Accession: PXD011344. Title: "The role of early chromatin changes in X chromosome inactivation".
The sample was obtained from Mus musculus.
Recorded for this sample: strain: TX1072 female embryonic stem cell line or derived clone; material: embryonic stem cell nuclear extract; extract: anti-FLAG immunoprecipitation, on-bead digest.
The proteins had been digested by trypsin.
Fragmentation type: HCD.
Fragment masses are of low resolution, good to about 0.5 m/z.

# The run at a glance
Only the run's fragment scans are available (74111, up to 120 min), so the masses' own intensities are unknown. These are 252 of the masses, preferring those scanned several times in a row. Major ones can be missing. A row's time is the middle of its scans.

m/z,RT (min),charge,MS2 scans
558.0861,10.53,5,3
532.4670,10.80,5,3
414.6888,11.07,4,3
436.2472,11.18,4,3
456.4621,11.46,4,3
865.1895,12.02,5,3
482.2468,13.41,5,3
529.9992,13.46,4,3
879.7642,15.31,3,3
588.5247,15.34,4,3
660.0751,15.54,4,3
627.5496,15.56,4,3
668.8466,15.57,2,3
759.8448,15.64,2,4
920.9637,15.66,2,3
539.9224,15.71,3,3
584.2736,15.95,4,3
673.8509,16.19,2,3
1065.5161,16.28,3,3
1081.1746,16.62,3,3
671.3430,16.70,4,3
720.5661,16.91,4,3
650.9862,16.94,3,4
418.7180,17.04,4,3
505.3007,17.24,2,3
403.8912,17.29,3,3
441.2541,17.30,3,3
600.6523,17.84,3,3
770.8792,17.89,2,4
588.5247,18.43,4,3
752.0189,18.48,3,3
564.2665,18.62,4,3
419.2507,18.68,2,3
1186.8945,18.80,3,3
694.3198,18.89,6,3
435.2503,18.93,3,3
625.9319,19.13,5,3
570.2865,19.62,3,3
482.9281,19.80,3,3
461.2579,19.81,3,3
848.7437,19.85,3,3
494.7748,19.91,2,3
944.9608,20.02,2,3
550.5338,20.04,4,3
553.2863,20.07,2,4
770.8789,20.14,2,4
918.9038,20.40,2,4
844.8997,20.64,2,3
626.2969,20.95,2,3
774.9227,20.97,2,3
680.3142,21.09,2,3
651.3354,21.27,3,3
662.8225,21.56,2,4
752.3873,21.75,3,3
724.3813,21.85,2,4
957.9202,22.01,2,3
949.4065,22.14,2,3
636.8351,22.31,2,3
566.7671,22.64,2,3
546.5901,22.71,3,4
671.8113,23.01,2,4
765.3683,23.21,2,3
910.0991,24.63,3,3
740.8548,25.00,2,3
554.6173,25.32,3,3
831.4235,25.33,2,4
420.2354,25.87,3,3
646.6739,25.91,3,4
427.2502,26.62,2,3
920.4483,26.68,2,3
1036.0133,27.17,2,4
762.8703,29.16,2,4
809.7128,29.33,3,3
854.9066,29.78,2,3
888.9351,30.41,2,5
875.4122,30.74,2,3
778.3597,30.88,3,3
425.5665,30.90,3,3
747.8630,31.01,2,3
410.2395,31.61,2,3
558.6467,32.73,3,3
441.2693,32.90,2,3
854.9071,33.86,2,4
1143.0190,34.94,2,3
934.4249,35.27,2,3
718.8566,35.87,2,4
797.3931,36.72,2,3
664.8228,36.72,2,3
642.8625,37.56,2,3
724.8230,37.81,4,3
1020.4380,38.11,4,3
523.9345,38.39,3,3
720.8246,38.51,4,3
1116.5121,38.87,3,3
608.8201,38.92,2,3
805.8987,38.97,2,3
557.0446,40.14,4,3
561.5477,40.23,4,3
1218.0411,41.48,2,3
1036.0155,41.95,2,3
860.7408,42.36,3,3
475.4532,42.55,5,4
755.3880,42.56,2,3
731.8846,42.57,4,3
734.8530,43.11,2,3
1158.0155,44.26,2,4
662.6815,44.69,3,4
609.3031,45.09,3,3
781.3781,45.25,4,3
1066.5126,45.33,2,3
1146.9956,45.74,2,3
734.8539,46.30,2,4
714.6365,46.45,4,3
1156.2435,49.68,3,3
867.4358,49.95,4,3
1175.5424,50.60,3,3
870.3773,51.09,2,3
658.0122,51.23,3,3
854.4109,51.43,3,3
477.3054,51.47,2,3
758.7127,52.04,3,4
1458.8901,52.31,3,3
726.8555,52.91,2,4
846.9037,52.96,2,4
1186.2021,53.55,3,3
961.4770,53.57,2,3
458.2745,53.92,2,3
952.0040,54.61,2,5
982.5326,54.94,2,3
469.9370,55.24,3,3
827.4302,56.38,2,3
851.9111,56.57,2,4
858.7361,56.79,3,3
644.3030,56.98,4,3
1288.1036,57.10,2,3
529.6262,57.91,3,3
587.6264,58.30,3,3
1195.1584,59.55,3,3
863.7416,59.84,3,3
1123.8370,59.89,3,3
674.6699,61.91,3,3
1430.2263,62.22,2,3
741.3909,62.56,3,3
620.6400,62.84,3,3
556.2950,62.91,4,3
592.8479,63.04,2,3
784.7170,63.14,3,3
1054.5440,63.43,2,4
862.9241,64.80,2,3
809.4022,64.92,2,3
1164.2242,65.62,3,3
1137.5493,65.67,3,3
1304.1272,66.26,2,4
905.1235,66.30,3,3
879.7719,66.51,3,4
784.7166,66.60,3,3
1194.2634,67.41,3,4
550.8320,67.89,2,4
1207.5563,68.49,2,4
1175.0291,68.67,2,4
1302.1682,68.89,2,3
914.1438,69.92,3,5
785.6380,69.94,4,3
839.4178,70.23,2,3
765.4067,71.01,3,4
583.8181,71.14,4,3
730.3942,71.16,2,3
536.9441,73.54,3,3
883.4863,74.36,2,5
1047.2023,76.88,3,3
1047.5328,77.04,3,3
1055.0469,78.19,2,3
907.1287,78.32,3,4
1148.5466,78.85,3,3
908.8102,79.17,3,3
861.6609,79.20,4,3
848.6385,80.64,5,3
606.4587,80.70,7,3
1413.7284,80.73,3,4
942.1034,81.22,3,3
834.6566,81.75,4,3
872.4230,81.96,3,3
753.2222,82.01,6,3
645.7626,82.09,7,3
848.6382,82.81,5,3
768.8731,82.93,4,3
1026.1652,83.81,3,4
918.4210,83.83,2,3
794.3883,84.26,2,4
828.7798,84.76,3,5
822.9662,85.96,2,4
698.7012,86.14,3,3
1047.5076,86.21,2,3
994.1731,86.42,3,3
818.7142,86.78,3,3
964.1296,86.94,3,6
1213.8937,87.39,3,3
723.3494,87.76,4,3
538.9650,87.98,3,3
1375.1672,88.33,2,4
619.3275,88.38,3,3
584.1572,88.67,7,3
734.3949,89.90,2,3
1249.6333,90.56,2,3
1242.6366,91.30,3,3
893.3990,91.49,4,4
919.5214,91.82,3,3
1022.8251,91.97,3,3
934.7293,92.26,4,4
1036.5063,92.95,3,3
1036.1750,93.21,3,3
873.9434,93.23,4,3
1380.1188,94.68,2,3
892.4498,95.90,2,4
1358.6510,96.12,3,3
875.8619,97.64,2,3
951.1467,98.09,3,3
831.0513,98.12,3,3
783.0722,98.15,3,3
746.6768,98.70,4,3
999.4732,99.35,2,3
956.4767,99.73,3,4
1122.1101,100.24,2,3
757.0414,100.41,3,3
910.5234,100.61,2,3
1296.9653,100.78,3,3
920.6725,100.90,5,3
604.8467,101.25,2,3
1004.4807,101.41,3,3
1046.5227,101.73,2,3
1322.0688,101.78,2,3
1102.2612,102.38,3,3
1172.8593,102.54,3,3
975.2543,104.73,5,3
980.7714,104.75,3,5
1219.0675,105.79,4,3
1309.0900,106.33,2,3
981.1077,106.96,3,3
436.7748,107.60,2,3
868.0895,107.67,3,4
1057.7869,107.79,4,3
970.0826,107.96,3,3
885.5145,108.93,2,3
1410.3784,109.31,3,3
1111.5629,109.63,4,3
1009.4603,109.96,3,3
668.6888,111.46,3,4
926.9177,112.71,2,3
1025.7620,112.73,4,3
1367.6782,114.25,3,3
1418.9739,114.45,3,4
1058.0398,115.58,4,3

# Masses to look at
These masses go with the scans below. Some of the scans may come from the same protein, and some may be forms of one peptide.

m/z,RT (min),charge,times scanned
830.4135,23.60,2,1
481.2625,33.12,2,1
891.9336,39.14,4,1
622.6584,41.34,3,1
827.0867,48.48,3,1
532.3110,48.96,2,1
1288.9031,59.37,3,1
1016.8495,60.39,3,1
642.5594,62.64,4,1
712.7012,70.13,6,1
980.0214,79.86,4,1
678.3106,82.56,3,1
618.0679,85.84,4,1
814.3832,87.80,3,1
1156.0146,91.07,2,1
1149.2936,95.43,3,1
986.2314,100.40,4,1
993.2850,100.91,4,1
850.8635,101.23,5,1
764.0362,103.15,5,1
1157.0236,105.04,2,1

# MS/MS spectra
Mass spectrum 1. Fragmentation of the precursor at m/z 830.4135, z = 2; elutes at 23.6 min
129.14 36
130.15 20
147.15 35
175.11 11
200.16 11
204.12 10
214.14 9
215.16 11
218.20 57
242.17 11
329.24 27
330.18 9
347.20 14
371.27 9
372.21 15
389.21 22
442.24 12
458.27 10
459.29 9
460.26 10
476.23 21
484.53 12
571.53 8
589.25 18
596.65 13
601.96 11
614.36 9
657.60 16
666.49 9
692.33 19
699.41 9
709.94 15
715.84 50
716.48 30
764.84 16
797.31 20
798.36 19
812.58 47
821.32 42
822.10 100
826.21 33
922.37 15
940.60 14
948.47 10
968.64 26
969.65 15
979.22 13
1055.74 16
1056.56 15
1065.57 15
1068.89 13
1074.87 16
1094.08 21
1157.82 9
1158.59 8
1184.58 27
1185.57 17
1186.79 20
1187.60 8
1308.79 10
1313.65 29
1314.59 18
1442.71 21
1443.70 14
Putative IDs:
- NDVERLQLSEEEAK | 99%
Source protein: Unconventional myosin-Va (Myo5a, Q99104)
Identified fragments: {"y1-H2O+": 129.14, "y1+": 147.15, "y2-H2O+": 200.16, "y2+": 218.20, "b3+ or y3-H2O+": 329.24, "y3+": 347.20, "b4+ or y4-H2O+": 458.27, "y4+": 476.23, "y10++": 601.96, "b5+": 614.36, "y11++": 666.49, "y6+": 692.33, "a6+": 699.41, "y12++": 715.84, "parent-H2O++": 821.32, "a8+": 940.60, "b8+": 968.64, "b8+ iso1": 969.65, "b10+": 1184.58, "b10+ iso1": 1185.57, "b11+": 1313.65, "b11+ iso1": 1314.59, "b12+": 1442.71, "b12+ iso1": 1443.70}

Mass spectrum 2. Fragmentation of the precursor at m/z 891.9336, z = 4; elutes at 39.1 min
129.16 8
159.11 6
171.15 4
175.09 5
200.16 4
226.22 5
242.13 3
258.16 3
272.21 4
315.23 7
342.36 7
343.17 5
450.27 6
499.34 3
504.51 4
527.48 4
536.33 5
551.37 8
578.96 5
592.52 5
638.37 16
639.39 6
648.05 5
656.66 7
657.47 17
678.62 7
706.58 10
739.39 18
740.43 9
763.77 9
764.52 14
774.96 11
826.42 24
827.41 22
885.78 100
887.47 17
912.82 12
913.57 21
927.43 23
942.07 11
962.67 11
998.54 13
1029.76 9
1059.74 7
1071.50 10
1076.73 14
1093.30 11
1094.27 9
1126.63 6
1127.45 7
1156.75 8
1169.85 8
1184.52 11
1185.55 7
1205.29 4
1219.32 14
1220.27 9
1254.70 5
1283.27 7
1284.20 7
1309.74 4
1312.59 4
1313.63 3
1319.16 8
Putative IDs: not identified

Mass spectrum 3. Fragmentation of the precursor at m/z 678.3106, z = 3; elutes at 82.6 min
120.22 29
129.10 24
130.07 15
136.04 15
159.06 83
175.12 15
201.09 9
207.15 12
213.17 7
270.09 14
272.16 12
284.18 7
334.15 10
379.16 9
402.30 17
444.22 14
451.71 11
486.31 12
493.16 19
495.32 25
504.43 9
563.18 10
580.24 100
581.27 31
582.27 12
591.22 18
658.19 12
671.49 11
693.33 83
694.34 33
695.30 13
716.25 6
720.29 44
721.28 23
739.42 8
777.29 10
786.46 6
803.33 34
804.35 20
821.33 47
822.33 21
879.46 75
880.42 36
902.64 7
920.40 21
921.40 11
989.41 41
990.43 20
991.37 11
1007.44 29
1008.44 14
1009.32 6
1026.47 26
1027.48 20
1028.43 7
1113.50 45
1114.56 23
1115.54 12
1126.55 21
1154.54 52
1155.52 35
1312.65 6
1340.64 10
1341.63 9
Putative IDs:
- RGDDFETVSFWLSNTCR | 99%
Source protein: Unconventional myosin-Va (Myo5a, Q99104)
Identified fragments: {"a1+": 129.10, "imm(W)": 159.06, "y1+": 175.12, "y3+": 379.16, "b4+": 444.22, "b8-H2O++": 451.71, "y4+": 493.16, "b9-H2O++": 495.32, "b9++": 504.43, "y5-NH3+ or a5+": 563.18, "y5+": 580.24, "y5+ iso1": 581.27, "b5+": 591.22, "y6+": 693.33, "y6+ iso1": 694.34, "b6+": 720.29, "b6+ iso1": 721.28, "y13-H2O++": 786.46, "b7-H2O+": 803.33, "b7+": 821.33, "b7+ iso1": 822.33, "y7+": 879.46, "y7+ iso1": 880.42, "b8+": 920.40, "b8+ iso1": 921.40, "b9-H2O+": 989.41, "b9-H2O+ iso1": 990.43, "b9+": 1007.44, "b9+ iso1": 1008.44, "y8+": 1026.47, "y8+ iso1": 1027.48, "y9+": 1113.50, "y9+ iso1": 1114.56, "b10+": 1154.54, "b10+ iso1": 1155.52, "a11+": 1312.65, "b11+": 1340.64, "b11+ iso1": 1341.63}

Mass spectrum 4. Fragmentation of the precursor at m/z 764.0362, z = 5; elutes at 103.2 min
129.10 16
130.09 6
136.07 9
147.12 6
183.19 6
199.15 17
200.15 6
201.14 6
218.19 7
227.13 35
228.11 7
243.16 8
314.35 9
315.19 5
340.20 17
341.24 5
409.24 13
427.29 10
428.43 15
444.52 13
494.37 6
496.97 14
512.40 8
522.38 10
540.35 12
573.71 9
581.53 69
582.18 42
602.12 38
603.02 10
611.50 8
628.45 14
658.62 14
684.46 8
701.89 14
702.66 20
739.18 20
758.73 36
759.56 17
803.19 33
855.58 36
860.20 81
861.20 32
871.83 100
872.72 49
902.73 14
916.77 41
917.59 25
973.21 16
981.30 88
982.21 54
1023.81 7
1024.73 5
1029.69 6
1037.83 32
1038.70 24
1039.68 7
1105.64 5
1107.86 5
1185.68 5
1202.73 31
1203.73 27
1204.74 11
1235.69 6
Putative IDs:
- KIAELEMGLLHLQQNIEIPEISLPIHPIITNVAK with an M+1 precursor | 85%
Source protein: Cytoplasmic dynein 1 heavy chain 1 (Dync1h1, Q9JHU4)
Identified fragments: {"y1-H2O+": 129.10, "y1+": 147.12, "y2+": 218.19, "y8++": 428.43, "y9++": 496.97, "y11++": 602.12, "y6-NH3+": 628.45, "y12++": 658.62, "b6+": 684.46, "b13++": 739.18, "y7+": 758.73, "y7+ iso1": 759.56, "b14++": 803.19, "y8+": 855.58, "b15++": 860.20, "y16++": 871.83, "b16++": 916.77, "b17++": 981.30, "b18++": 1037.83, "y10+": 1105.64, "y11-NH3+": 1185.68, "y11+": 1202.73, "y11+ iso1": 1203.73, "b11+": 1235.69}

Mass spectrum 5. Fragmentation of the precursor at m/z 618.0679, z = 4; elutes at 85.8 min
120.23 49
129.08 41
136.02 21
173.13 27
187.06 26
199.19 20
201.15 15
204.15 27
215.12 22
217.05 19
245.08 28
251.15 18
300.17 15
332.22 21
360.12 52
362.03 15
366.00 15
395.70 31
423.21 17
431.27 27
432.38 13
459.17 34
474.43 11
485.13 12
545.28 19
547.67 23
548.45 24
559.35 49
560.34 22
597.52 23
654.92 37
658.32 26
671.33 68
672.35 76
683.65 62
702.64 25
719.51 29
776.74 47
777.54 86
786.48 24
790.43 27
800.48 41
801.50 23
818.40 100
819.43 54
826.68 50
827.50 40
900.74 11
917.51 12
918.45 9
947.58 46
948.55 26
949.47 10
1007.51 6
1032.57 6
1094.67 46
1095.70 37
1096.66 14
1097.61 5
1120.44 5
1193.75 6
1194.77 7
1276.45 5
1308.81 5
Putative IDs:
- LHDTFGFVDEDVFFQLGAVKGK | 99%
Source protein: Cell division cycle and apoptosis regulator protein 1 (Ccar1, Q8CH18)
Identified fragments: {"imm(F)": 120.23, "y1-H2O+": 129.08, "y2-NH3+": 187.06, "y2+": 204.15, "b2+": 251.15, "y3+": 332.22, "y4+": 431.27, "b8++": 459.17, "y6+": 559.35, "y6+ iso1": 560.34, "y11++": 597.52, "y12++": 654.92, "b6+": 671.33, "y7+": 672.35, "y13++": 719.51, "y14++": 776.74, "a7+": 790.43, "y8+": 800.48, "y8+ iso1": 801.50, "b7+": 818.40, "b7+ iso1": 819.43, "y15++": 826.68, "b8+": 917.51, "b8+ iso1": 918.45, "y9+": 947.58, "y9+ iso1": 948.55, "b9+": 1032.57, "y10+": 1094.67, "y10+ iso1": 1095.70, "y11+": 1193.75, "b11+": 1276.45, "y12+": 1308.81}

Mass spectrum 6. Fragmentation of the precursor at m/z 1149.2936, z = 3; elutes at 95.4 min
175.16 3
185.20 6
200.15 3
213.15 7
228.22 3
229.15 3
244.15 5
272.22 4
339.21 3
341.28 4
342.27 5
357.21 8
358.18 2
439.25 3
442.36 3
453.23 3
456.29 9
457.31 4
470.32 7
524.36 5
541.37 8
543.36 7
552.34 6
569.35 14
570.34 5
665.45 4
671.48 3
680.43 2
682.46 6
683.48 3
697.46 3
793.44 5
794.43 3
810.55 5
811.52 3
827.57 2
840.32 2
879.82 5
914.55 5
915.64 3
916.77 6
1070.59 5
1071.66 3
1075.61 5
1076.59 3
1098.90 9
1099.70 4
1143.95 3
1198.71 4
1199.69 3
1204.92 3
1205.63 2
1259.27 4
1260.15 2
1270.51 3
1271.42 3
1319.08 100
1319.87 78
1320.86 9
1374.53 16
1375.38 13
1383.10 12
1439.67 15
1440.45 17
Putative IDs:
- VLENILQPMIVSGMLEHETIQGVSGVKPTGLR | 99%
Source protein: Unconventional myosin-Va (Myo5a, Q99104)
Identified fragments: {"y1+": 175.16, "a2+": 185.20, "b2+": 213.15, "y5++": 272.22, "b3+": 342.27, "b4-NH3+": 439.25, "b4+": 456.29, "b4+ iso1": 457.31, "a5+": 541.37, "y5+": 543.36, "b5-NH3+": 552.34, "b5+": 569.35, "b5+ iso1": 570.34, "b6-NH3+": 665.45, "y6+": 671.48, "b6+": 682.46, "b6+ iso1": 683.48, "b7-NH3+": 793.44, "b7-NH3+ iso1": 794.43, "y8+": 827.57, "y9+": 914.55, "y9+ iso1": 915.64, "y11+": 1070.59, "y11+ iso1": 1071.66, "y21++": 1098.90, "y12+": 1198.71, "y12+ iso1": 1199.69, "y23++": 1204.92, "y25++": 1319.08, "y26-NH3++": 1374.53, "y26++": 1383.10, "y27++": 1439.67}

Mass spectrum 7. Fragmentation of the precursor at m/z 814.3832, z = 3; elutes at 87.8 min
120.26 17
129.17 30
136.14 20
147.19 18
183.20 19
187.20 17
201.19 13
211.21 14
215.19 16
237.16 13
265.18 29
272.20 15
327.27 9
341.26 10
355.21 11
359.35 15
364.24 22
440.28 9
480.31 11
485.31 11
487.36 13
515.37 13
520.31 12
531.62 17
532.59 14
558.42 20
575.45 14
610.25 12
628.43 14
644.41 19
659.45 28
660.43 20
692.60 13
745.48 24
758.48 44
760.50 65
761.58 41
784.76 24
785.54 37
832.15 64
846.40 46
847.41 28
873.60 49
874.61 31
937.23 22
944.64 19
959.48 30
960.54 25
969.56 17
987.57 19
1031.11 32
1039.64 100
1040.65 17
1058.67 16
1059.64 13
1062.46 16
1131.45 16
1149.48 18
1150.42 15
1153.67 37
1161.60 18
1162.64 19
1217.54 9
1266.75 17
Putative IDs:
- KTDDDAEAICSMCNALTTAQIVK | 99%
Source protein: Unconventional myosin-Va (Myo5a, Q99104)
Identified fragments: {"y1-H2O+": 129.17, "y1+": 147.19, "b3-H2O+": 327.27, "y3-H2O+": 341.26, "y3+": 359.35, "b9++": 480.31, "y4+": 487.36, "y5+": 558.42, "b11++": 575.45, "y6+": 659.45, "b13++": 692.60, "y7+": 760.50, "y7+ iso1": 761.58, "b15++": 784.76, "b8+": 846.40, "b8+ iso1": 847.41, "y8+": 873.60, "y8+ iso1": 874.61, "y9+": 944.64, "b9+": 959.48, "y10+": 1058.67, "y10+ iso1": 1059.64, "b10+": 1062.46, "b11+": 1149.48, "b11+ iso1": 1150.42, "y11+": 1161.60}

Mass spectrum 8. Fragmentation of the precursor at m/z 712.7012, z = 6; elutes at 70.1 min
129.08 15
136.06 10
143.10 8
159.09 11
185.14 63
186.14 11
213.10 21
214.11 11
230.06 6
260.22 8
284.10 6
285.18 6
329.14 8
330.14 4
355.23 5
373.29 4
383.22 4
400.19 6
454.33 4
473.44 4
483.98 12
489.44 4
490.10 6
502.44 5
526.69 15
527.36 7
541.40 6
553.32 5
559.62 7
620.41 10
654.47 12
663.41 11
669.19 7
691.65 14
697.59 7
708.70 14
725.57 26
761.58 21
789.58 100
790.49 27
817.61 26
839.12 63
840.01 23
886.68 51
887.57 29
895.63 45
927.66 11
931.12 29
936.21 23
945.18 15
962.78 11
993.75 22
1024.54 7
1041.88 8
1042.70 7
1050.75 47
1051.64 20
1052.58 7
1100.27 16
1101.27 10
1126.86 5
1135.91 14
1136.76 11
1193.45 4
Putative IDs:
- VIPDSDAHRAGLQEGDQVLAVNDVDFQDIEHSKAVEILK | 99%
Source protein: PDZ domain-containing protein 11 (Pdzd11, Q9CZG9)
Identified fragments: {"y1-H2O+": 129.08, "a2+": 185.14, "b2+": 213.10, "y2+": 260.22, "y3-H2O+": 355.23, "y3+": 373.29, "y4+": 502.44, "y6-H2O+": 654.47, "y12++ or b20+++": 691.65, "y15++": 886.68, "b17++": 895.63, "y16++ or b18-H2O++": 936.21, "b18++": 945.18, "y17++": 993.75, "y9+": 1024.54, "y18++": 1050.75, "y19++": 1100.27, "y20++": 1135.91}

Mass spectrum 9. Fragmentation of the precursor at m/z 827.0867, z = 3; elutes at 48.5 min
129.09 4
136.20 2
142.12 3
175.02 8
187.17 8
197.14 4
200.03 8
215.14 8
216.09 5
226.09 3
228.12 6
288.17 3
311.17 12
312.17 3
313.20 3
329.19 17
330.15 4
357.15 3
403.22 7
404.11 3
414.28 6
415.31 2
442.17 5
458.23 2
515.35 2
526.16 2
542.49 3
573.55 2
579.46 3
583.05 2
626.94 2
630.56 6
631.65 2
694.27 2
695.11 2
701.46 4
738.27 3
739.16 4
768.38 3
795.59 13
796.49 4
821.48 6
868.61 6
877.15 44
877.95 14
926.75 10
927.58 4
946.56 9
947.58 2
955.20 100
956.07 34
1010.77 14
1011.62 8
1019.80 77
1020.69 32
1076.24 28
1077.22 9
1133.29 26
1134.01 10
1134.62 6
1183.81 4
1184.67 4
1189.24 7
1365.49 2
Putative IDs:
- LTNLEGVYNSETEKLRNDVER | 99%
Source protein: Unconventional myosin-Va (Myo5a, Q99104)
Identified fragments: {"imm(Y)": 136.20, "y1+": 175.02, "a2+": 187.17, "b2-H2O+": 197.14, "b2+": 215.14, "b3-H2O+": 311.17, "b3+": 329.19, "y3+": 403.22, "y3+ iso1": 404.11, "a4+": 414.28, "b4+": 442.17, "y8++": 515.35, "y10++": 630.56, "y13++": 795.59, "y14++": 877.15, "y15++": 926.75, "y16++": 955.20, "y17-H2O++": 1010.77, "y17++": 1019.80, "y18++": 1076.24, "y19++": 1133.29, "y20++": 1183.81}

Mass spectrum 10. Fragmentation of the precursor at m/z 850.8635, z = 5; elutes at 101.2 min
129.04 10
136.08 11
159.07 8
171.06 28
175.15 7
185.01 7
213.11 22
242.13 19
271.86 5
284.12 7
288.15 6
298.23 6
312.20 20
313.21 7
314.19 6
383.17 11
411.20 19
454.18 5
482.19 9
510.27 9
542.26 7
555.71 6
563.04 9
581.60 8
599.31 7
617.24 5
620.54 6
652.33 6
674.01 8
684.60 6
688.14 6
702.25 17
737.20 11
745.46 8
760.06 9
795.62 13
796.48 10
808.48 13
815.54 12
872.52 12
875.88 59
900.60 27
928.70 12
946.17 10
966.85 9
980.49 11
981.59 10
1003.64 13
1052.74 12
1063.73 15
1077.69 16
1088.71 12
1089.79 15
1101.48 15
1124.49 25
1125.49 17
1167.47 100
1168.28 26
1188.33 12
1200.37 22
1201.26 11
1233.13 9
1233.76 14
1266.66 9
Putative IDs:
- VAAPDVVVPTLDTVRHEALLYTWLAEHKPLVLCGPPGSGK with an M+1 precursor | 90%
Source protein: Cytoplasmic dynein 1 heavy chain 1 (Dync1h1, Q9JHU4)
Identified fragments: {"y1-H2O+": 129.04, "imm(Y)": 136.08, "imm(W)": 159.07, "b2+": 171.06, "b3+": 242.13, "y6++": 271.86, "b5+": 454.18, "y6+": 542.26, "y12++": 563.04, "y7+": 599.31, "b7+": 652.33, "y8+": 702.25, "y15++": 760.06, "y16++": 795.62, "b17++": 900.60, "y12+": 1124.49, "y12+ iso1": 1125.49, "y34+++": 1233.13}

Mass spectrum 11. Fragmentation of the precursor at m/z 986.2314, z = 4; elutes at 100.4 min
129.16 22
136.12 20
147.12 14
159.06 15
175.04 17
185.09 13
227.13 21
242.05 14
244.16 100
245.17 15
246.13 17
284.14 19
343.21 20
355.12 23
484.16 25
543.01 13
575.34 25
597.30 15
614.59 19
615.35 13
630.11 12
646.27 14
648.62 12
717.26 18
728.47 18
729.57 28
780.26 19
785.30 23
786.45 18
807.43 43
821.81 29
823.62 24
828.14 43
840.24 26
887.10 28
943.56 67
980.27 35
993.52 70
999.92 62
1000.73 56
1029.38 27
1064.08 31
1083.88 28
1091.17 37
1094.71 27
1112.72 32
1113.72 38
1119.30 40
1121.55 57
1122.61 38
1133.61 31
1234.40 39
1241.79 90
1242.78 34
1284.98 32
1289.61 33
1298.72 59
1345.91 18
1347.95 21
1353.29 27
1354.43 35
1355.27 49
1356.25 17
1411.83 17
Putative IDs:
- EKEERGEAVDEGEIAENLPEQEILIQSVCETMVPK | 99%
Source protein: Cytoplasmic dynein 1 heavy chain 1 (Dync1h1, Q9JHU4)
Identified fragments: {"y1-H2O+": 129.16, "y1+": 147.12, "y2-NH3+": 227.13, "y2+": 244.16, "y3+": 343.21, "y5+": 575.34, "b21+++": 785.30, "y7+": 807.43, "b15++": 821.81, "b22+++": 828.14, "b17++": 943.56, "y9+": 993.52, "b18++": 999.92, "y18++": 1029.38, "y10+": 1121.55, "y10+ iso1": 1122.61, "b22++": 1241.79, "b24++": 1354.43}

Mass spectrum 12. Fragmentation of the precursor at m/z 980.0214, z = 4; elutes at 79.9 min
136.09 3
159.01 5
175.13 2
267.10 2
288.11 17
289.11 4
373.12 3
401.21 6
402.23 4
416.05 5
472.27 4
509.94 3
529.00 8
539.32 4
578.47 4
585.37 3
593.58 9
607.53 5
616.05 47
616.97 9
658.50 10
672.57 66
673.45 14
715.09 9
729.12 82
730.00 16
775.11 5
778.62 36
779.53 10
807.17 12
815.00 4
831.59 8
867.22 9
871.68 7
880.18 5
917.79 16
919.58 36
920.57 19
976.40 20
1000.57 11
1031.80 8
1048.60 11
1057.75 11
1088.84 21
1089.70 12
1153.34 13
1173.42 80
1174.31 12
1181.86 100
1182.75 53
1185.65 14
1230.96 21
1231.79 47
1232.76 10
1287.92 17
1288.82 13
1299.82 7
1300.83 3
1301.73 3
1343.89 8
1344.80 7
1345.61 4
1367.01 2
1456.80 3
Putative IDs:
- TGELPHLRNPDILVGENDLTALSYLHEPAVLHNLR | 98%
Source protein: Unconventional myosin-Va (Myo5a, Q99104)
Identified fragments: {"imm(Y)": 136.09, "b2+": 159.01, "y1+": 175.13, "b3+": 288.11, "b4+": 401.21, "b9++": 509.94, "y4+": 539.32, "y10++": 593.58, "b11++": 616.05, "b12++": 672.57, "b13++ or b20+++": 729.12, "y13++": 775.11, "b14++": 778.62, "b15++": 807.17, "y14++": 831.59, "y15++": 867.22, "b16++": 871.68, "y16++": 917.79, "y8+": 919.58, "y8+ iso1": 920.57, "b9-H2O+": 1000.57, "y18++": 1031.80, "y9+": 1048.60, "y19++": 1088.84, "y20++": 1153.34, "y21++": 1181.86, "y10+": 1185.65, "y22++": 1230.96, "y23++": 1287.92, "b25++": 1367.01, "b13+": 1456.80}

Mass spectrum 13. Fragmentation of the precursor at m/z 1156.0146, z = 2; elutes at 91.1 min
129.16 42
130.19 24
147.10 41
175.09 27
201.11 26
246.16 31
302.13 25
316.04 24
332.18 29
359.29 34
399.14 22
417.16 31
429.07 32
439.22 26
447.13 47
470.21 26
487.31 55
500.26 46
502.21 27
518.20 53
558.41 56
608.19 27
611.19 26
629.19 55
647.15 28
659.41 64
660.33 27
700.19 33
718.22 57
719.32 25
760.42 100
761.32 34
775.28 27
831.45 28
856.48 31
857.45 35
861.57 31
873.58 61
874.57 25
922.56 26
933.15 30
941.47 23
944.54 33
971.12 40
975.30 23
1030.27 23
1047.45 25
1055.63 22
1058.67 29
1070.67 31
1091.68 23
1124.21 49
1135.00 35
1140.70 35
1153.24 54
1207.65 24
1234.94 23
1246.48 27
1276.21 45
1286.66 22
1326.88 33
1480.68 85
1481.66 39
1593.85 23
Against scan 7, this peptide measures about 130.11 Da lighter. The peaks in common include that scan's y3+, y4+, y5+, y6+, y7+, y8+, y9+ and y10+.
Putative IDs:
- TDDDAEAICS[Dehydrated]M[Oxidation]CNALTTAQIVK | 85%
Source protein: Unconventional myosin-Va (Myo5a, Q99104)
Identified fragments: {"y1-H2O+": 129.16, "y1+": 147.10, "y2+": 246.16, "b3+": 332.18, "y3+": 359.29, "b4-H2O+": 429.07, "b4+": 447.13, "y4-NH3+": 470.21, "y4+": 487.31, "b5+": 518.20, "y5+": 558.41, "b6-H2O+": 629.19, "b6+": 647.15, "y6+": 659.41, "y6+ iso1": 660.33, "b7-H2O+": 700.19, "b7+": 718.22, "b7+ iso1": 719.32, "y7+": 760.42, "y7+ iso1": 761.32, "b8+": 831.45, "y8+": 873.58, "y8+ iso1": 874.57, "y18++": 933.15, "y9+": 944.54, "a10+": 975.30, "y10+": 1058.67, "y14+": 1480.68, "y14+ iso1": 1481.66, "y15+": 1593.85}

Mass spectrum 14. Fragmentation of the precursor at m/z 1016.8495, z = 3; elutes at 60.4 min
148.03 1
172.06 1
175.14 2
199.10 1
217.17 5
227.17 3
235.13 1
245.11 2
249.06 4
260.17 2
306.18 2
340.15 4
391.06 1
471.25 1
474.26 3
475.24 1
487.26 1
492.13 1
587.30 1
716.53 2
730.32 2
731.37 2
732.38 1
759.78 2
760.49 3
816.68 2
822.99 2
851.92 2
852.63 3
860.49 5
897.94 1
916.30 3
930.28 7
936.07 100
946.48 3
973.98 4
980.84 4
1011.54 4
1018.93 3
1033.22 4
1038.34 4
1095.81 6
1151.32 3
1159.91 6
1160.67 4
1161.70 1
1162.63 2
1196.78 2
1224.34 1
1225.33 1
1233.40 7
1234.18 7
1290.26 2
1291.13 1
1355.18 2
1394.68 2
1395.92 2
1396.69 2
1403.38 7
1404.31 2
Putative IDs:
- MLPELFQDDEKAISPTSATSSGRTPLTR | 99%
Source protein: Unconventional myosin-Va (Myo5a, Q99104)
Identified fragments: {"a2+": 217.17, "b2-H2O+": 227.17, "b2+": 245.11, "y18++": 916.30, "a8+": 946.48, "y19++": 980.84, "y21++": 1095.81, "y22++": 1159.91, "y23++": 1233.40}

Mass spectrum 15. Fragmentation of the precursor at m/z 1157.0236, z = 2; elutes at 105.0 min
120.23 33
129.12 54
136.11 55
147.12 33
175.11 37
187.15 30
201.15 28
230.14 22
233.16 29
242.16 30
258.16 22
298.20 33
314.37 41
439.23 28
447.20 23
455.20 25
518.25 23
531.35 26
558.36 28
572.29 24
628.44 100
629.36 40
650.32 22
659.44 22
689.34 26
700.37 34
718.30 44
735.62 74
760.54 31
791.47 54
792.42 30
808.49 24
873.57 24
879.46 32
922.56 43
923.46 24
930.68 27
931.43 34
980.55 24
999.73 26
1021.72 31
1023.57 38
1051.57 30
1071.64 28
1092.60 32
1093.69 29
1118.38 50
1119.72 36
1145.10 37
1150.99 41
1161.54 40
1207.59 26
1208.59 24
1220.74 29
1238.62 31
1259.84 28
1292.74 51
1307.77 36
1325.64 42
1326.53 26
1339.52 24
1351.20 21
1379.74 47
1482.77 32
Relative to scan 7, the neutral mass is about 128.10 Da lighter. The peaks in common include that scan's y1+, y5+, y6+, y7+, y8+ and y11+. Shifted by that mass: that scan's b8+ to 718.30 (b7+ here).
Putative IDs:
- TDDDAEAICSMCNALTTAQIVK | 99%
Source protein: Unconventional myosin-Va (Myo5a, Q99104)
Identified fragments: {"y1-H2O+": 129.12, "y1+": 147.12, "b4+": 447.20, "b5+": 518.25, "y5+": 558.36, "y6+": 659.44, "b7+": 718.30, "y7+": 760.54, "y8+": 873.57, "y11+": 1161.54, "y12+": 1292.74, "y13+": 1379.74, "y14+": 1482.77}

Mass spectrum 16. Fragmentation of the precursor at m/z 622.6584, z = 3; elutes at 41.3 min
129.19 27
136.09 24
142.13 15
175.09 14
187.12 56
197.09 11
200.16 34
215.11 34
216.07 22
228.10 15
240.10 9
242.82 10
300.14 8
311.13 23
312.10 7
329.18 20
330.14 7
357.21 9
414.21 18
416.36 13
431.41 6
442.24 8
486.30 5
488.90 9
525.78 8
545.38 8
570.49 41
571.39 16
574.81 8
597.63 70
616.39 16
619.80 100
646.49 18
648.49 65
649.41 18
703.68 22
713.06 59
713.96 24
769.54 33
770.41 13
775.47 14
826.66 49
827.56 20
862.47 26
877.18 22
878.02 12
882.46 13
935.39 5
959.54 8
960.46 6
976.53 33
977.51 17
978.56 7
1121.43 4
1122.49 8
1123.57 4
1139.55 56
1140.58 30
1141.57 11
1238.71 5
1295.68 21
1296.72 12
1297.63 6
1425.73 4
Relative to scan 9, this peptide measures about 613.28 Da lighter. Recurring here: that scan's b2+, b3+, b4+ and y1+. Moved by the same mass, divided by the ion's charge: scan 9's y13++ to 488.90 (y8++ here), y14++ to 570.49 (y9++ here), y15++ to 619.80 (y10++ here), y16++ to 648.49 (y11++ here), y17++ to 713.06 (y12++ here).
Putative IDs:
- LTNLEGVYNSETEKLR | 99%
Source protein: Unconventional myosin-Va (Myo5a, Q99104)
Identified fragments: {"imm(Y)": 136.09, "y1+": 175.09, "a2+": 187.12, "b2-H2O+": 197.09, "b2+": 215.11, "b3-H2O+": 311.13, "b3+": 329.18, "y3+": 416.36, "b4+": 442.24, "y8++": 488.90, "y4+": 545.38, "y9++": 570.49, "y10++": 619.80, "y5+": 646.49, "y11++": 648.49, "y12++": 713.06, "y13++": 769.54, "y6+": 775.47, "y14++": 826.66, "y7+": 862.47, "y15++": 877.18, "y8+": 976.53, "y8+ iso1": 977.51, "y9+": 1139.55, "y9+ iso1": 1140.58, "y10+": 1238.71, "y11+": 1295.68, "y11+ iso1": 1296.72}

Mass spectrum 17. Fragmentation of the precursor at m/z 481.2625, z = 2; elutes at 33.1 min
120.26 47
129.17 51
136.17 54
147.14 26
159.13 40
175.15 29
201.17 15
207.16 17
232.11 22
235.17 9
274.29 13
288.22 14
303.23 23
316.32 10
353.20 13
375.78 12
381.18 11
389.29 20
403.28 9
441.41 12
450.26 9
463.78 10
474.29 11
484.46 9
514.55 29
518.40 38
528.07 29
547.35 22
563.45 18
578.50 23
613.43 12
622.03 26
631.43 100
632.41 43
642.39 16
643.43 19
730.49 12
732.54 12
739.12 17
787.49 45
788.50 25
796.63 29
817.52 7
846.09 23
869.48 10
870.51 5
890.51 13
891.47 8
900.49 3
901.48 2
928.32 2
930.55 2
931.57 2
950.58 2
Putative IDs:
- ACGVLETIR | 99%
Source protein: Unconventional myosin-Va (Myo5a, Q99104) (or a close relative)
Identified fragments: {"a2+": 147.14, "y1+ or b2+": 175.15, "b3+": 232.11, "y2+": 288.22, "a4+": 303.23, "y5++": 316.32, "y3+": 389.29, "y4+": 518.40, "y5-H2O+": 613.43, "y5+": 631.43, "y5+ iso1": 632.41, "y6+": 730.49, "y7+": 787.49, "y7+ iso1": 788.50, "y8+": 890.51, "y8+ iso1": 891.47}

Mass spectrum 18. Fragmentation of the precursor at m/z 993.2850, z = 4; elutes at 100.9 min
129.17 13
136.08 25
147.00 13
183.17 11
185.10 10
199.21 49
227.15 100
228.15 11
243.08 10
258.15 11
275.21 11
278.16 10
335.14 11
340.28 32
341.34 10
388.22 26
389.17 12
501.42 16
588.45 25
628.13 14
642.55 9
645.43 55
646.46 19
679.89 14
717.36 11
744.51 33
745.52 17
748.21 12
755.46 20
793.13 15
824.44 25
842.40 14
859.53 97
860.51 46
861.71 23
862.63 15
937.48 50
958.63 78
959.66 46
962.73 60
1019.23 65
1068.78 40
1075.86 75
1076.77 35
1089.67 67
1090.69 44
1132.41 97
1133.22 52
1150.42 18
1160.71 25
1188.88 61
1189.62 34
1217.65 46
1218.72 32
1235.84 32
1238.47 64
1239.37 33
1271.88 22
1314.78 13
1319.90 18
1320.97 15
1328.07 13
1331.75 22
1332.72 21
Putative IDs:
- LLLPTPTIKQESKDGEENVGLIVYN[Deamidated]GAMVDVGSLLQK | 45%
- LLLPTPTIKQ[Deamidated]ESKDGEENVGLIVYNGAMVDVGSLLQK | 25%
- LLLPTPTIKQESKDGEENVGLIVYNGAMVDVGSLLQK with an M+1 precursor | 15%
- LLLPTPTIKQESKDGEEN[Deamidated]VGLIVYNGAMVDVGSLLQK | 10%
Source protein: Cell division cycle and apoptosis regulator protein 1 (Ccar1, Q8CH18)
Identified fragments, taking the likeliest candidate: {"y1-H2O+": 129.17, "imm(Y)": 136.08, "y1+": 147.00, "a2+": 199.21, "b2+": 227.15, "y2-NH3+": 258.15, "y2+": 275.21, "b3+": 340.28, "y3+": 388.22, "y4+": 501.42, "y5+": 588.45, "y6+": 645.43, "y6+ iso1": 646.46, "y7+": 744.51, "y7+ iso1": 745.52, "b21+++": 755.46, "b22+++": 793.13, "y8-NH3+": 842.40, "y8+": 859.53, "y8+ iso1": 860.51, "b26+++": 937.48, "y9+": 958.63, "y9+ iso1": 959.66, "b20++": 1075.86, "y10+": 1089.67, "y10+ iso1": 1090.69, "b21++": 1132.41, "y11+": 1160.71, "b22++": 1188.88, "y12+": 1217.65, "y12+ iso1": 1218.72, "b23++": 1238.47, "y13-H2O+": 1314.78, "b24++": 1319.90, "y13+": 1332.72}

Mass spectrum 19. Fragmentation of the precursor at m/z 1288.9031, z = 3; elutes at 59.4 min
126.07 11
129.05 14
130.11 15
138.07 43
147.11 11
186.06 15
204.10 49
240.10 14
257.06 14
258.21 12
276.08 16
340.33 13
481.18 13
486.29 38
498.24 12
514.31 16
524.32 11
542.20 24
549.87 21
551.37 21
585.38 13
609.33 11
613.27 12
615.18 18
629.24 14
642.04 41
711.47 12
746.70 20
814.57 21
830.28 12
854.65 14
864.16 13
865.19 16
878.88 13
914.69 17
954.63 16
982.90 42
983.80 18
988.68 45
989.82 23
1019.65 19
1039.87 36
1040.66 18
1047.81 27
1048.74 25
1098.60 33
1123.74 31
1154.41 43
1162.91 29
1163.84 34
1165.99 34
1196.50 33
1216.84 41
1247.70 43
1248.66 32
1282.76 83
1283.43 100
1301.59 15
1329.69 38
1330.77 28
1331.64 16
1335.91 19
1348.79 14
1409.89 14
Putative IDs:
- TDSTHSSNESEYTFSSEFAETEDIAPRTEEPIEK with an M+1 precursor | 90%
Source protein: Unconventional myosin-Va (Myo5a, Q99104)
Identified fragments: {"y1-H2O+": 129.05, "y1-NH3+": 130.11, "y1+": 147.11, "y2+ or a3+": 276.08, "y4+": 486.29, "a5+": 514.31, "b5+": 542.20, "y9++": 549.87, "y10++": 585.38, "y5+": 615.18, "b6+": 629.24, "y11++": 642.04, "y14++": 814.57, "b8+": 830.28, "y15++": 878.88, "y16++": 914.69, "y9+": 1098.60, "y32+++": 1216.84, "y24++": 1409.89}

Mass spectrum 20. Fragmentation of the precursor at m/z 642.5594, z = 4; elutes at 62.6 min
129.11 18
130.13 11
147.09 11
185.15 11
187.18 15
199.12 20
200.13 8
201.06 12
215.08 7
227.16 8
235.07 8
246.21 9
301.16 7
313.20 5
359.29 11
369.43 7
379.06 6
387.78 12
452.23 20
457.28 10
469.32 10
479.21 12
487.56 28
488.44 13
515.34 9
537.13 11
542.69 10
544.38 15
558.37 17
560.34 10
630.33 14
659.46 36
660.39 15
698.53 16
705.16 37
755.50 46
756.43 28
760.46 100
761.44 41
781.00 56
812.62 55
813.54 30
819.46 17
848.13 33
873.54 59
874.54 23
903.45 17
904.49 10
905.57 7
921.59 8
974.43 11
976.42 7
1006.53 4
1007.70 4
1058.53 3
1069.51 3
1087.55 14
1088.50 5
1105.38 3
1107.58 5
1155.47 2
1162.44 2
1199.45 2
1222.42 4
Relative to scan 13, the neutral mass is about 256.19 Da heavier. The peaks in common include that scan's y1+, y2+, y3+, y5+, y6+, y7+, y8+ and y10+. Moved by the same mass: that scan's b6+ to 903.45 (b8+ here), b7+ to 974.43 (b9+ here), b8+ to 1087.55 (b10+ here).
Putative IDs:
- KKTDDDAEAICS[Dehydrated]M[Oxidation]CNALTTAQIVK | 80%
Source protein: Unconventional myosin-Va (Myo5a, Q99104), if the peptide is right
Identified fragments: {"y1-H2O+ or b2++": 129.11, "y1+": 147.09, "y2+": 246.21, "y3+": 359.29, "b7++": 387.78, "b8++": 452.23, "y4-H2O+": 469.32, "b10++": 544.38, "y5+": 558.37, "a5+": 560.34, "b12++": 630.33, "y6+": 659.46, "y6+ iso1": 660.39, "b14++": 755.50, "y7+": 760.46, "y7+ iso1": 761.44, "b15++": 812.62, "b16++": 848.13, "y8+": 873.54, "y8+ iso1": 874.54, "b8+": 903.45, "b9+": 974.43, "y10+": 1058.53, "b10-H2O+": 1069.51, "b10+": 1087.55, "b10+ iso1": 1088.50}

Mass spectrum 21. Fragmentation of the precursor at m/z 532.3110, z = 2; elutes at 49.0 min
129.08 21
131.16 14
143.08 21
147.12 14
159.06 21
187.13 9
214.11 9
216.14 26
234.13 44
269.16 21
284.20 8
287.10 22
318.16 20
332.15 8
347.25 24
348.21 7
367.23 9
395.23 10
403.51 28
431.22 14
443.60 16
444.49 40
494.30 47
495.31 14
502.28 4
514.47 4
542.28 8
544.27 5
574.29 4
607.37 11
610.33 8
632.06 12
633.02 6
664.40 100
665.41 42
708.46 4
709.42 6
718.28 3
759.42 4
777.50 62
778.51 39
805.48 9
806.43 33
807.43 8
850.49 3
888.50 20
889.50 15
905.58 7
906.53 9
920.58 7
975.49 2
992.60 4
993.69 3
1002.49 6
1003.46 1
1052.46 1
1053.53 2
Putative IDs:
- ASQLGIFISK | 99%
Source protein: PDZ domain-containing protein 11 (Pdzd11, Q9CZG9)
Identified fragments: {"y1-H2O+": 129.08, "a2+": 131.16, "y1+": 147.12, "b2+": 159.06, "y2-H2O+": 216.14, "y2+": 234.13, "b3-H2O+": 269.16, "b3+": 287.10, "y3+": 347.25, "y8-H2O++": 444.49, "y4+": 494.30, "y4+ iso1": 495.31, "a6+": 542.28, "y5+": 607.37, "y6+": 664.40, "y6+ iso1": 665.41, "y7-H2O+": 759.42, "y7+": 777.50, "y7+ iso1": 778.51, "y8-NH3+": 888.50, "y8-NH3+ iso1": 889.50, "y8+": 905.58, "y9-NH3+": 975.49, "y9+": 992.60, "y9+ iso1": 993.69}

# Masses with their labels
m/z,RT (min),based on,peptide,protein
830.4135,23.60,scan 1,NDVERLQLSEEEAK,Myo5a
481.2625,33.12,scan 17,ACGVLETIR,Myo5a (or a close relative)
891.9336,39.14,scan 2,unknown,-
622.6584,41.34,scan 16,LTNLEGVYNSETEKLR,Myo5a
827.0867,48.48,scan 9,LTNLEGVYNSETEKLRNDVER,Myo5a
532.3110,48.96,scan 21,ASQLGIFISK,Pdzd11
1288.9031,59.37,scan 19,TDSTHSSNESEYTFSSEFAETEDIAPRTEEPIEK with an M+1 precursor,Myo5a
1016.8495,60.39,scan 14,MLPELFQDDEKAISPTSATSSGRTPLTR,Myo5a
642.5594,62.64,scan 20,KKTDDDAEAICS[Dehydrated]M[Oxidation]CNALTTAQIVK (uncertain),"Myo5a, if the peptide is right"
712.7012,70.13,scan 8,VIPDSDAHRAGLQEGDQVLAVNDVDFQDIEHSKAVEILK,Pdzd11
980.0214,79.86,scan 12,TGELPHLRNPDILVGENDLTALSYLHEPAVLHNLR,Myo5a
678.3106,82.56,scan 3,RGDDFETVSFWLSNTCR,Myo5a
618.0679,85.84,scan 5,LHDTFGFVDEDVFFQLGAVKGK,Ccar1
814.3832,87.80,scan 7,KTDDDAEAICSMCNALTTAQIVK,Myo5a
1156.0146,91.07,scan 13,TDDDAEAICS[Dehydrated]M[Oxidation]CNALTTAQIVK,Myo5a
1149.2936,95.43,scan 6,VLENILQPMIVSGMLEHETIQGVSGVKPTGLR,Myo5a
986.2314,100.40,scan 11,EKEERGEAVDEGEIAENLPEQEILIQSVCETMVPK,Dync1h1
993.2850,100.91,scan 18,LLLPTPTIKQESKDGEENVGLIVYN[Deamidated]GAMVDVGSLLQK (modification uncertain),Ccar1
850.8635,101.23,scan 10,VAAPDVVVPTLDTVRHEALLYTWLAEHKPLVLCGPPGSGK with an M+1 precursor,Dync1h1
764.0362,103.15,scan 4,KIAELEMGLLHLQQNIEIPEISLPIHPIITNVAK with an M+1 precursor,Dync1h1
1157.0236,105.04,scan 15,TDDDAEAICSMCNALTTAQIVK,Myo5a

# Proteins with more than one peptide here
- Scans 1, 3, 6, 7, 9, 12, 13, 14, 15, 16, 17 and 19: 11 peptides of Unconventional myosin-Va (Myo5a, Q99104). These scans cover residues 56-90, 587-614, 683-691, 950-979, 1113-1146, 1545-1561, 1614-1645 and 1757-1779 of its 1853 residues. 1 of the peptides could also come from a close relative. Scan 20 may belong here too.
- Scans 4, 10 and 11: 3 peptides of Cytoplasmic dynein 1 heavy chain 1 (Dync1h1, Q9JHU4). These scans cover residues 183-216, 2112-2146 and 2560-2599 of its 4644 residues.
- Scans 5 and 18: 2 peptides of Cell division cycle and apoptosis regulator protein 1 (Ccar1, Q8CH18). These scans cover residues 154-175 and 1000-1036 of its 1146 residues.
- Scans 8 and 21: 2 peptides of PDZ domain-containing protein 11 (Pdzd11, Q9CZG9). These scans cover residues 67-115 of its 140 residues.